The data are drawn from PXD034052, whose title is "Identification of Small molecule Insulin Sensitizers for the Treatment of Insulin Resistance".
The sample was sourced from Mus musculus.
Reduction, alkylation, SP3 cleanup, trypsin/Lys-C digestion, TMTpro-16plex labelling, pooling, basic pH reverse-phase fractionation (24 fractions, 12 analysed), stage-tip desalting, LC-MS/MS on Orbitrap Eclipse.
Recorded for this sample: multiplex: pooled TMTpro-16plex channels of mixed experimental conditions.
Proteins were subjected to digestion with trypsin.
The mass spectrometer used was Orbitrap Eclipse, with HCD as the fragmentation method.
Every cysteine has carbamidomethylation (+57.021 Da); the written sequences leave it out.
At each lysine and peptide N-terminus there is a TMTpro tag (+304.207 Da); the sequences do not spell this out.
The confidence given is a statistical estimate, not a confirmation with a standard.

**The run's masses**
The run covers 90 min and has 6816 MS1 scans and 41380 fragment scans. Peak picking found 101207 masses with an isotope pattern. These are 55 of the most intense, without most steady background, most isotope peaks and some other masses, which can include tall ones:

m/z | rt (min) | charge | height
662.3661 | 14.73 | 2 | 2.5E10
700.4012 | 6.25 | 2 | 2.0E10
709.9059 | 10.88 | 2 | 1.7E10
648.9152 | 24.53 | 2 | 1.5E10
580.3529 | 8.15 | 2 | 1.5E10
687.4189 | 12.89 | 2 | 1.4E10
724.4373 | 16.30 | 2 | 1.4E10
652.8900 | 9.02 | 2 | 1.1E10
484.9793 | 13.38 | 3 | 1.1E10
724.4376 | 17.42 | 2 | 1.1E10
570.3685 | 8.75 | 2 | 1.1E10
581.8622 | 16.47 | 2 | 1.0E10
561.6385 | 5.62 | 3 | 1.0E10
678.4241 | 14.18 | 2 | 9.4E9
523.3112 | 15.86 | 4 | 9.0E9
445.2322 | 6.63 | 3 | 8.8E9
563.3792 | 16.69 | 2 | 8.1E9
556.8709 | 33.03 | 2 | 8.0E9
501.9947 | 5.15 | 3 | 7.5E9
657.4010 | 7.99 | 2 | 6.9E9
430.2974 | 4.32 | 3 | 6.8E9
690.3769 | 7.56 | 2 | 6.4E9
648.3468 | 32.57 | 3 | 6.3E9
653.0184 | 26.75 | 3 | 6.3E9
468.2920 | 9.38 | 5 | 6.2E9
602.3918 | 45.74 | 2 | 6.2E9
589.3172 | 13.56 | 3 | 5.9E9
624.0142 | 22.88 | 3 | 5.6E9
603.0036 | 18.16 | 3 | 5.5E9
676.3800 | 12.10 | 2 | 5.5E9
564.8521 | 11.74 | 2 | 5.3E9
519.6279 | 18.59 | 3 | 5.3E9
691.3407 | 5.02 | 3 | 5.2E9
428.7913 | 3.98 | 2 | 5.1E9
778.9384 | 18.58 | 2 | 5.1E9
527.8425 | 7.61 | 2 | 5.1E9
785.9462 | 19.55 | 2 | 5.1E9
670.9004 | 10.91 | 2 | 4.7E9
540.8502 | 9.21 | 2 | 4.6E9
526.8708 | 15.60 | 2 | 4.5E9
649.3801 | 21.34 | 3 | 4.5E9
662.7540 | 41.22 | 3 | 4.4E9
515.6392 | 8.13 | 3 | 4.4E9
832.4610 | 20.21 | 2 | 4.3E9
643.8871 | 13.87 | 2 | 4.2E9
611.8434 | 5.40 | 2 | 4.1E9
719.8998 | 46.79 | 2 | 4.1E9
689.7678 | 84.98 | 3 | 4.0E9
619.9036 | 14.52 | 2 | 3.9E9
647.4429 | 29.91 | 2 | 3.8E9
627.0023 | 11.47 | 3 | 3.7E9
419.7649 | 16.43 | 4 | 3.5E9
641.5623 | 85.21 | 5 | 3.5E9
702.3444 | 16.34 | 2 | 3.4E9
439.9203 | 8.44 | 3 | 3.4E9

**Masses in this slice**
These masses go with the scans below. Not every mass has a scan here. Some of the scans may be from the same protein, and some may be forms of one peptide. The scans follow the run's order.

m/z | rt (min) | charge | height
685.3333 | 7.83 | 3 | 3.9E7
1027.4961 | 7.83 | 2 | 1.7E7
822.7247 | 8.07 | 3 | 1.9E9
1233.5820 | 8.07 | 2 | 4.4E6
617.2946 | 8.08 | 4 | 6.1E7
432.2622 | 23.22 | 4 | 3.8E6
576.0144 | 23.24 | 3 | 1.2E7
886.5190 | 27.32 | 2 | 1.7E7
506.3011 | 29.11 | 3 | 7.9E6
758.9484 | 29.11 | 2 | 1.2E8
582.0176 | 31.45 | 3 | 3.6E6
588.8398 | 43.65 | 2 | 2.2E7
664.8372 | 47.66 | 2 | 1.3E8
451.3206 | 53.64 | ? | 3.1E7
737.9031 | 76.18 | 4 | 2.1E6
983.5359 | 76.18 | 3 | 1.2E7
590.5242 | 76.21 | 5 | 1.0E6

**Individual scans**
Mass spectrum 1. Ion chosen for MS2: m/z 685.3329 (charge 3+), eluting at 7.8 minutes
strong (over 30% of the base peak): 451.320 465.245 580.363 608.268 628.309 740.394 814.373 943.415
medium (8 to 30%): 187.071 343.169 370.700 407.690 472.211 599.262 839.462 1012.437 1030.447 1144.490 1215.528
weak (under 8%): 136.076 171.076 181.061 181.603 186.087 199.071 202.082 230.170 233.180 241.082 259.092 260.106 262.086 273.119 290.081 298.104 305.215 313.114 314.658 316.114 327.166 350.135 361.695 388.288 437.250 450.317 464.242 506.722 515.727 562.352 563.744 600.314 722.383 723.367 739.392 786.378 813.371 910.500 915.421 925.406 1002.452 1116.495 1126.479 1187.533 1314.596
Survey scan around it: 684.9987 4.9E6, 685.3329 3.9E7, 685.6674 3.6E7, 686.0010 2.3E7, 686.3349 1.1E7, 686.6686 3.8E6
Putative peptide: CYGEESNAVCEK
ID confidence: 0.99
Could also be: nothing close
Protein: Alpha-2-macroglobulin (A2M, Q7SIH1, Bos taurus), a common contaminant
Interpreted peaks: 136.08 = immonium Y | 186.09 = int(NA) | 187.07 = int(GE) | 202.08 = int(SN) | 241.08 = int(EE-H2O) | 259.09 = int(EE) | 260.11 = int(VC) | 262.09 = int(CE-CO) | 273.12 = int(SNA) | 290.08 = int(CE) | 298.10 = int(GEE-H2O) | 305.22 = tag ion | 316.11 = int(GEE) | 350.14 = int(YGE) | 361.70 = y3-H2O^2 | 370.70 = y3^2 | 437.25 = a1 | 451.32 = y1 | 465.25 = b1 | 562.35 = y2-H2O | 580.36 = y2 | 600.31 = a2 | 628.31 = b2 | 722.38 = y3-H2O | 723.37 = y3-NH3 | 740.39 = y3 | 786.38 = y11-H2O^2 | 814.37 = b4 | 839.46 = y4 | 910.50 = y5 | 915.42 = a5 | 925.41 = b5-H2O | 943.42 = b5 | 1002.45 = a6 | 1012.44 = b6-H2O | 1030.45 = b6 | 1116.50 = a7 | 1126.48 = b7-H2O | 1144.49 = b7 | 1187.53 = a8 | 1215.53 = b8 | 1314.60 = b9

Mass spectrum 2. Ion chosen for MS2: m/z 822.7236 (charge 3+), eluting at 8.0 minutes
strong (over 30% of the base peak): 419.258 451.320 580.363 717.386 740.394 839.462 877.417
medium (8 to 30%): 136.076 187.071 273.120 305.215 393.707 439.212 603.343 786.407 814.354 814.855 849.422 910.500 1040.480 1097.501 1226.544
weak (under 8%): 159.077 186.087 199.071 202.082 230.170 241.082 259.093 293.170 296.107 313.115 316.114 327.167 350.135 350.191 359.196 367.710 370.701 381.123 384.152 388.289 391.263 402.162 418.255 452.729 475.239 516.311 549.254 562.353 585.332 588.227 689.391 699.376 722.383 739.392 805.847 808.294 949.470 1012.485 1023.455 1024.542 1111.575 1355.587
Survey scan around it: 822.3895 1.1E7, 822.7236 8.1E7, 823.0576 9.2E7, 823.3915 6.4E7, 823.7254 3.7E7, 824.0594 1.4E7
Against scan 1, this peptide measures about 412.17 Da heavier. Shared peaks include that scan's y1, y2, y3, y3^2, y4 and y5. Shifted by that mass: scan 1's b1 to 877.42 (b5 here), b2 to 1040.48 (b6 here), b4 to 1226.54 (b8 here), b5 to 1355.59 (b9 here).
Putative peptide: NPSNCYGEESNAVCEK
ID confidence: 0.99
Could also be: nothing close
Protein: Alpha-2-macroglobulin (A2M, Q7SIH1, Bos taurus), a common contaminant
Interpreted peaks: 136.08 = immonium Y | 159.08 = int(GE-CO) | 186.09 = int(NA) | 187.07 = int(GE) | 202.08 = int(SN) | 241.08 = int(EE-H2O) | 259.09 = int(EE) | 273.12 = int(SNA) | 305.22 = tag ion | 316.11 = int(GEE) | 350.14 = int(YGE) | 370.70 = y3^2 | 381.12 = int(CYG) | 391.26 = a1 | 402.16 = int(ESNA) | 419.26 = b1 | 451.32 = y1 | 516.31 = b2 | 562.35 = y2-H2O | 580.36 = y2 | 585.33 = b3-H2O | 603.34 = b3 | 689.39 = a4 | 699.38 = b4-H2O | 717.39 = b4 | 722.38 = y3-H2O | 740.39 = y3 | 839.46 = y4 | 849.42 = a5 | 877.42 = b5 | 910.50 = y5 | 1012.49 = a6 | 1023.46 = b6-NH3 | 1024.54 = y6 | 1040.48 = b6 | 1097.50 = b7 | 1111.58 = y7 | 1226.54 = b8 | 1355.59 = b9

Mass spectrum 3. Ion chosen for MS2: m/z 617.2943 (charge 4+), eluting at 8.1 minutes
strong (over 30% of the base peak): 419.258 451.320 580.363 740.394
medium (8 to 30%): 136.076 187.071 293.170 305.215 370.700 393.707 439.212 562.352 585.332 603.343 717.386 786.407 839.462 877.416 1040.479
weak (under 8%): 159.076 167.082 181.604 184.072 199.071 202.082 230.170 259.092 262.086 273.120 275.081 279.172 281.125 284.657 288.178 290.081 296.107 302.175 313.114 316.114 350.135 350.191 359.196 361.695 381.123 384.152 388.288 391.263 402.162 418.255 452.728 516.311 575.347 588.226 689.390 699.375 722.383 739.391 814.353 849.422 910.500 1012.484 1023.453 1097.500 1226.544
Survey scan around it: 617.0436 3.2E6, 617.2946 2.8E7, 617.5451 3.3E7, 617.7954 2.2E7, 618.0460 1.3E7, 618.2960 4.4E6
The same neutral mass as scan 2, in a different charge state and at about the same time. Recurring here: scan 2's b7, b8, y1, y2, y3, y3^2, y4 and y5.
Putative peptide: NPSNCYGEESNAVCEK
ID confidence: 0.99
Could also be: nothing close
Protein: Alpha-2-macroglobulin (A2M, Q7SIH1, Bos taurus), a common contaminant
Interpreted peaks: 136.08 = immonium Y | 159.08 = int(GE-CO) | 184.07 = int(SN-H2O) | 187.07 = int(GE) | 202.08 = int(SN) | 259.09 = int(EE) | 262.09 = int(CE-CO) | 273.12 = int(SNA) | 275.08 = int(NC) | 290.08 = int(CE) | 305.22 = tag ion | 316.11 = int(GEE) | 350.14 = int(YGE) | 361.70 = y3-H2O^2 | 370.70 = y3^2 | 381.12 = int(CYG) | 391.26 = a1 | 402.16 = int(ESNA) | 419.26 = b1 | 451.32 = y1 | 516.31 = b2 | 562.35 = y2-H2O | 575.35 = a3 | 580.36 = y2 | 585.33 = b3-H2O | 603.34 = b3 | 689.39 = a4 | 699.38 = b4-H2O | 717.39 = b4 | 722.38 = y3-H2O | 740.39 = y3 | 839.46 = y4 | 849.42 = a5 | 877.42 = b5 | 910.50 = y5 | 1012.48 = a6 | 1023.45 = b6-NH3 | 1040.48 = b6 | 1097.50 = b7 | 1226.54 = b8

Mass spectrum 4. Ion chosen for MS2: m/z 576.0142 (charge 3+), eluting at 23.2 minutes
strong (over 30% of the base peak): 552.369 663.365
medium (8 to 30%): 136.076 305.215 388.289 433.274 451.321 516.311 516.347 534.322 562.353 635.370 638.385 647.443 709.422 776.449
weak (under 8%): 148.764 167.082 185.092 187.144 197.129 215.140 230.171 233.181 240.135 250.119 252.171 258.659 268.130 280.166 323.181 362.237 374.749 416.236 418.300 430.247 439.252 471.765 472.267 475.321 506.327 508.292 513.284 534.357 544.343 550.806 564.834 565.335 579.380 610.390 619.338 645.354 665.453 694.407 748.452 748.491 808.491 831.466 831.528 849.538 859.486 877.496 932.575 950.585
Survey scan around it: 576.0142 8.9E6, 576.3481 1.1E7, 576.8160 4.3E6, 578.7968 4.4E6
Putative peptide: GATEITTT(-h2o)ITK
ID confidence: 0.85
Could also be: nothing close
Protein: Alpha-2-macroglobulin (A2M, Q7SIH1, Bos taurus), a common contaminant
Interpreted peaks: 167.08 = int(TT(-h2o)-H2O) | 185.09 = int(TT(-h2o)) | 187.14 = int(IT-CO) | 197.13 = int(T(-h2o)I) | 215.14 = int(IT) | 305.22 = tag ion | 362.24 = b1 | 374.75 = y4^2 | 433.27 = b2 | 451.32 = y1 | 506.33 = a3 | 516.31 = b3-H2O | 534.32 = b3 | 534.36 = y2-H2O | 552.37 = y2 | 635.37 = a4 | 638.39 = y9-H2O^2 | 645.35 = b4-H2O | 647.44 = y3-H2O | 663.37 = b4 | 665.45 = y3 | 748.45 = a5 | 748.49 = y4 | 776.45 = b5 | 831.53 = y5-H2O | 849.54 = y5 | 859.49 = b6-H2O | 877.50 = b6 | 932.58 = y6-H2O | 950.59 = y6

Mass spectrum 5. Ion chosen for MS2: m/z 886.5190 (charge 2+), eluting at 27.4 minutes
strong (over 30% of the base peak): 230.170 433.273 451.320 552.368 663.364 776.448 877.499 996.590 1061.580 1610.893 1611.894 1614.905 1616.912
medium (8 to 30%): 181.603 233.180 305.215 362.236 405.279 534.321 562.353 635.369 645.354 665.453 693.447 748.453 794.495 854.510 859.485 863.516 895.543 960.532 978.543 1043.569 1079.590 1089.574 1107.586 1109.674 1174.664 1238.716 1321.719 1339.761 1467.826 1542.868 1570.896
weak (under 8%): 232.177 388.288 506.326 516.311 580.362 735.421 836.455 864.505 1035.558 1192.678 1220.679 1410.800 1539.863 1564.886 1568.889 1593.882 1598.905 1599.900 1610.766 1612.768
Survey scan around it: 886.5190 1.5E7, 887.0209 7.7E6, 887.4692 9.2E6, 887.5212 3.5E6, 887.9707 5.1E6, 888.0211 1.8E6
Compared with scan 4, the neutral mass is about 46.00 Da heavier. Recurring here: that scan's b1, b2, b3, b4, b5, b6 and y1. Moved by the same mass: that scan's y4 to 794.50, y5 to 895.54, y6 to 996.59.
Putative peptide: GATEITTTIT(fo)K
ID confidence: 0.85
Could also be: nothing close
Protein: Alpha-2-macroglobulin (A2M, Q7SIH1, Bos taurus), a common contaminant
Interpreted peaks: 305.22 = tag ion | 362.24 = b1 | 405.28 = a2 | 433.27 = b2 | 451.32 = y1 | 506.33 = a3 | 516.31 = b3-H2O | 534.32 = b3 | 562.35 = y2-H2O | 580.36 = y2 | 635.37 = a4 | 645.35 = b4-H2O | 663.36 = b4 | 693.45 = y3 | 748.45 = a5 | 776.45 = b5 | 794.50 = y4 | 859.49 = b6-H2O | 877.50 = b6 | 895.54 = y5 | 960.53 = b7-H2O | 978.54 = b7 | 996.59 = y6 | 1061.58 = b8-H2O | 1079.59 = b8 | 1109.67 = y7 | 1174.66 = b9-H2O | 1192.68 = b9 | 1238.72 = y8 | 1321.72 = b10 | 1339.76 = y9 | 1410.80 = y10

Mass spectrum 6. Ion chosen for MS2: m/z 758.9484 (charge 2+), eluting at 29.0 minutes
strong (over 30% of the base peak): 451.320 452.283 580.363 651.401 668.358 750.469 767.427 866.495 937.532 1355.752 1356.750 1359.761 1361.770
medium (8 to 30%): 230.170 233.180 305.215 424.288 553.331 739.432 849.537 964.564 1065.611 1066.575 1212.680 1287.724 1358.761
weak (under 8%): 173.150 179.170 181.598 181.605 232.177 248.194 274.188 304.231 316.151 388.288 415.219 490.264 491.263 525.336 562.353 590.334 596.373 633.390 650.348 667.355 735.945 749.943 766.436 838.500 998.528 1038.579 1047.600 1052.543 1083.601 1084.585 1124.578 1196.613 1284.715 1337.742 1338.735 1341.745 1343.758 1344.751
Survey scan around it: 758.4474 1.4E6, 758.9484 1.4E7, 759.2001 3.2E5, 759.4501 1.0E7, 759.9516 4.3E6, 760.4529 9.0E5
Putative peptide: FTDVVAEK
ID confidence: 0.99
Could also be: nothing close
Protein: Alpha-2-macroglobulin (A2M, Q7SIH1, Bos taurus), a common contaminant
Interpreted peaks: 305.22 = tag ion | 316.15 = int(TDV) | 415.22 = int(TDVV) | 424.29 = a1 | 451.32 = y1 | 452.28 = b1 | 525.34 = a2 | 553.33 = b2 | 562.35 = y2-H2O | 580.36 = y2 | 633.39 = y3-H2O | 650.35 = b3-H2O | 651.40 = y3 | 668.36 = b3 | 739.43 = a4 | 749.94 = prec-H2O^2 | 750.47 = y4 | 767.43 = b4 | 838.50 = a5 | 849.54 = y5 | 866.50 = b5 | 937.53 = b6 | 964.56 = y6 | 1038.58 = a7 | 1047.60 = y7-H2O | 1065.61 = y7 | 1066.58 = b7

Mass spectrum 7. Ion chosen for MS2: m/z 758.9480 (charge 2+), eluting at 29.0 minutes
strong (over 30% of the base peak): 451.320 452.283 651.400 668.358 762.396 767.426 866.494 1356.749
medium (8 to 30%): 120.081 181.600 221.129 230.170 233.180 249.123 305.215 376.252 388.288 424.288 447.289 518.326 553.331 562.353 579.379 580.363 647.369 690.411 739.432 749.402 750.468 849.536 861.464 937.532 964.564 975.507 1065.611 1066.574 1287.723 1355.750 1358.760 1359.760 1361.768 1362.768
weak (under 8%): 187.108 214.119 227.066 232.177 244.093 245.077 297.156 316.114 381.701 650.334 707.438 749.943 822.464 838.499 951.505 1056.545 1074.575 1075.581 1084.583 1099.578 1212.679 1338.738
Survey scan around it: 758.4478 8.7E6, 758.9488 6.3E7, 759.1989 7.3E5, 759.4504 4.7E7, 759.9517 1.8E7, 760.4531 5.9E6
Same precursor as scan 6 and at about the same time. Shared peaks include that scan's b7, y1, y2, y3, y4, y5, y6 and y7.
Putative peptide: FTDVVAEK
ID confidence: 0.99
Could also be: nothing close
Protein: Alpha-2-macroglobulin (A2M, Q7SIH1, Bos taurus), a common contaminant
Interpreted peaks: 120.08 = immonium F | 305.22 = tag ion | 424.29 = a1 | 451.32 = y1 | 452.28 = b1 | 553.33 = b2 | 562.35 = y2-H2O | 580.36 = y2 | 651.40 = y3 | 668.36 = b3 | 739.43 = a4 | 749.94 = prec-H2O^2 | 750.47 = y4 | 767.43 = b4 | 838.50 = a5 | 849.54 = y5 | 866.49 = b5 | 937.53 = b6 | 964.56 = y6 | 1065.61 = y7 | 1066.57 = b7

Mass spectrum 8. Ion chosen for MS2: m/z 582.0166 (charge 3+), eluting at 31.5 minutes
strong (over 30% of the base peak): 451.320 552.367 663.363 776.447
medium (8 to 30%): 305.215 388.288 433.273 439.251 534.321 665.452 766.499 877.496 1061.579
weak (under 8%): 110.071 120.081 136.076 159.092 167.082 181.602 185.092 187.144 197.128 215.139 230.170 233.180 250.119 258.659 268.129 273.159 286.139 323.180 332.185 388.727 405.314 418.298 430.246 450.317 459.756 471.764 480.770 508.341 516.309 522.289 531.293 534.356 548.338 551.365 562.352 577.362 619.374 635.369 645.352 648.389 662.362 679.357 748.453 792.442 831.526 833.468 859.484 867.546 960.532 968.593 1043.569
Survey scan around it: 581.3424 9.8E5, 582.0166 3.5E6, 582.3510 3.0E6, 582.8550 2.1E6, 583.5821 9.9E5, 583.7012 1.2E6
Against scan 4, the neutral mass is about 18.01 Da heavier. Recurring here: that scan's b2, b3, b4, b5, b6, y1, y2 and y3. Moved by the same mass: scan 4's y4 to 766.50, y5 to 867.55, y6 to 968.59.
Putative peptide: GATEITTTITK
ID confidence: 0.99
Could also be: nothing close
Protein: Alpha-2-macroglobulin (A2M, Q7SIH1, Bos taurus), a common contaminant
Interpreted peaks: 187.14 = int(IT-CO) | 197.13 = int(IT-H2O) | 215.14 = int(IT) | 305.22 = tag ion | 433.27 = b2 | 451.32 = y1 | 516.31 = b3-H2O | 534.32 = b3 | 534.36 = y2-H2O | 552.37 = y2 | 635.37 = a4 | 645.35 = b4-H2O | 663.36 = b4 | 665.45 = y3 | 748.45 = a5 | 766.50 = y4 | 776.45 = b5 | 859.48 = b6-H2O | 867.55 = y5 | 877.50 = b6 | 960.53 = b7-H2O | 968.59 = y6 | 1061.58 = b8-H2O

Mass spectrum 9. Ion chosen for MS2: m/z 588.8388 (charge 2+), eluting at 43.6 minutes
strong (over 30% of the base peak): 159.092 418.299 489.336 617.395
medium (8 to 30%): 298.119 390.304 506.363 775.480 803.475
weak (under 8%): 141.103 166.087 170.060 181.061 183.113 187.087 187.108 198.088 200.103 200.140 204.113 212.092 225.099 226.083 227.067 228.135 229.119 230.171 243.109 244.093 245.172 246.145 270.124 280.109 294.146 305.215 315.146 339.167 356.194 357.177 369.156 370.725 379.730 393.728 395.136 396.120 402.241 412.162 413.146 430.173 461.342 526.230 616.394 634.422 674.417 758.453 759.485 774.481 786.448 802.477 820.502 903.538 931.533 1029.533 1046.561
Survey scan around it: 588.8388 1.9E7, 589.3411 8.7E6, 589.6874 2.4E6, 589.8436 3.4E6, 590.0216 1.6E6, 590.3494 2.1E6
Putative peptide: IAQWQNL
ID confidence: 0.95
Could also be: nothing close
Protein: Alpha-2-macroglobulin (A2M, Q7SIH1, Bos taurus), a common contaminant
Interpreted peaks: 159.09 = immonium W | 200.10 = int(AQ) | 228.14 = y2-H2O | 229.12 = y2-NH3 | 243.11 = int(QN) | 246.15 = y2 | 305.22 = tag ion | 315.15 = int(QW) | 356.19 = y3-H2O | 357.18 = y3-NH3 | 390.30 = a1 | 418.30 = b1 | 461.34 = a2 | 489.34 = b2 | 617.40 = b3 | 775.48 = a4 | 786.45 = b4-NH3 | 803.48 = b4 | 903.54 = a5 | 931.53 = b5

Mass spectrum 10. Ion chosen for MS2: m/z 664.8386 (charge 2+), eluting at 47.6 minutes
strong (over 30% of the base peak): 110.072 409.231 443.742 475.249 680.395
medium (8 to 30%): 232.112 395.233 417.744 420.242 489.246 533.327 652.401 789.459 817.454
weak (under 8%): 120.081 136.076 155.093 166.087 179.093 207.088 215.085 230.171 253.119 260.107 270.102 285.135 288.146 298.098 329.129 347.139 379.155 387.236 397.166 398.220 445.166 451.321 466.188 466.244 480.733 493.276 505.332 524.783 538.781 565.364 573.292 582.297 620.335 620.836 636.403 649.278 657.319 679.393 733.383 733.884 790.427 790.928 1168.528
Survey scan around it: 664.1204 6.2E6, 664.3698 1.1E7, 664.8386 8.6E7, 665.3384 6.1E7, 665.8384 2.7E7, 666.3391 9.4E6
Putative peptide: DLFHCVSF
ID confidence: 0.98
Could also be: nothing close
Protein: Alpha-2-macroglobulin (A2M, Q7SIH1, Bos taurus), a common contaminant
Interpreted peaks: 110.07 = immonium H | 120.08 = immonium F | 166.09 = y1 | 232.11 = int(CV-CO) | 253.12 = y2 | 260.11 = int(CV) | 270.10 = int(HC-CO) | 285.14 = int(FH) | 298.10 = int(HC) | 329.13 = int(CVS-H2O) | 347.14 = int(CVS) | 397.17 = int(HCV) | 398.22 = int(LFH) | 409.23 = b4^2 | 420.24 = b1 | 445.17 = int(FHC) | 489.25 = b5^2 | 505.33 = a2 | 533.33 = b2 | 538.78 = b6^2 | 573.29 = b7-H2O^2 | 582.30 = b7^2 | 649.28 = y5 | 652.40 = a3 | 680.40 = b3 | 789.46 = a4 | 817.45 = b4

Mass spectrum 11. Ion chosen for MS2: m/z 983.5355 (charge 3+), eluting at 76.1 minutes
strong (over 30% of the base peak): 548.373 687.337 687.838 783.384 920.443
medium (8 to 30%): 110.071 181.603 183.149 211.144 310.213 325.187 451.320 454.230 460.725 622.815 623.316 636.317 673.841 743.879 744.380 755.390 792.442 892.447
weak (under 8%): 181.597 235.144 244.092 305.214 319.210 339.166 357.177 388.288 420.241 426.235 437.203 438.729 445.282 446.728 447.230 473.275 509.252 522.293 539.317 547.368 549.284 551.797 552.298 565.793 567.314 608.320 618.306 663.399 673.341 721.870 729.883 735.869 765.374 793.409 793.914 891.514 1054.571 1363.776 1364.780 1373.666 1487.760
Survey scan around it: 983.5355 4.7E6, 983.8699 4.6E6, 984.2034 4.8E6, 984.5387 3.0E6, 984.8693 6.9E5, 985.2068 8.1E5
Putative peptide: DESFHPLNELVPLVYVEDPK
ID confidence: 0.99
Could also be: nothing close
Protein: Alpha-2-macroglobulin (A2M, Q7SIH1, Bos taurus), a common contaminant
Interpreted peaks: 110.07 = immonium H | 183.15 = int(PL-CO) | 211.14 = int(PL) | 244.09 = int(NE) | 305.21 = tag ion | 310.21 = int(LVP) | 325.19 = int(PLN) | 339.17 = int(LNE-H2O) | 357.18 = int(LNE) | 420.24 = b1 | 451.32 = y1 | 454.23 = int(PLNE) | 460.73 = b5^2 | 473.28 = int(PLVY) | 509.25 = b6^2 | 548.37 = y2 | 549.28 = b2 | 565.79 = b7^2 | 567.31 = int(PLNEL) | 608.32 = a3 | 618.31 = b3-H2O | 622.82 = b8^2 | 623.32 = b8^2 M+1 | 636.32 = b3 | 663.40 = y3 | 687.34 = b9^2 | 687.84 = b9^2 M+1 | 743.88 = b10^2 | 755.39 = a4 | 765.37 = b4-H2O | 783.38 = b4 | 792.44 = y4 | 793.41 = b11^2 | 891.51 = y5 | 892.45 = a5 | 920.44 = b5 | 1054.57 = y6 | 1363.78 = y9 | 1364.78 = y9 M+1 | 1373.67 = b9

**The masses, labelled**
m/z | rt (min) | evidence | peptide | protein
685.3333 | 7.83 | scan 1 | CYGEESNAVCEK | A2M of Bos taurus, a contaminant
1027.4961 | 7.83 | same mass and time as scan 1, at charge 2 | CYGEESNAVCEK | A2M of Bos taurus, a contaminant
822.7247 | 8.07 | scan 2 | NPSNCYGEESNAVCEK | A2M of Bos taurus, a contaminant
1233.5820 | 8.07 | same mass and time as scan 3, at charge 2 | NPSNCYGEESNAVCEK | A2M of Bos taurus, a contaminant
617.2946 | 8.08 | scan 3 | NPSNCYGEESNAVCEK | A2M of Bos taurus, a contaminant
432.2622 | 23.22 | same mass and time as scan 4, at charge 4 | GATEITTT(-h2o)ITK | A2M of Bos taurus, a contaminant
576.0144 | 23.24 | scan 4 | GATEITTT(-h2o)ITK | A2M of Bos taurus, a contaminant
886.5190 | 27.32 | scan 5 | GATEITTTIT(fo)K | A2M of Bos taurus, a contaminant
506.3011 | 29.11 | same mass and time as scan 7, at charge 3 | FTDVVAEK | A2M of Bos taurus, a contaminant
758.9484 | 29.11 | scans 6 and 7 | FTDVVAEK | A2M of Bos taurus, a contaminant
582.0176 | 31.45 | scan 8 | GATEITTTITK | A2M of Bos taurus, a contaminant
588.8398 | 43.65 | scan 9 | IAQWQNL | A2M of Bos taurus, a contaminant
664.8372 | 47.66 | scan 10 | DLFHCVSF | A2M of Bos taurus, a contaminant
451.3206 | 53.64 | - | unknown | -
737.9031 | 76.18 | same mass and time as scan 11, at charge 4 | DESFHPLNELVPLVYVEDPK | A2M of Bos taurus, a contaminant
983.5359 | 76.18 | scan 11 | DESFHPLNELVPLVYVEDPK | A2M of Bos taurus, a contaminant
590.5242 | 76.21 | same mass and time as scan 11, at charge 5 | DESFHPLNELVPLVYVEDPK | A2M of Bos taurus, a contaminant

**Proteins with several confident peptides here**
- Scans 1, 2, 3, 4, 5, 6, 7, 8, 9, 10 and 11: 7 peptides of Alpha-2-macroglobulin (A2M, Q7SIH1, Bos taurus), a common contaminant. These scans cover residues 74-89, 152-171, 175-181, 274-289 and 339-349 of its 1510 residues.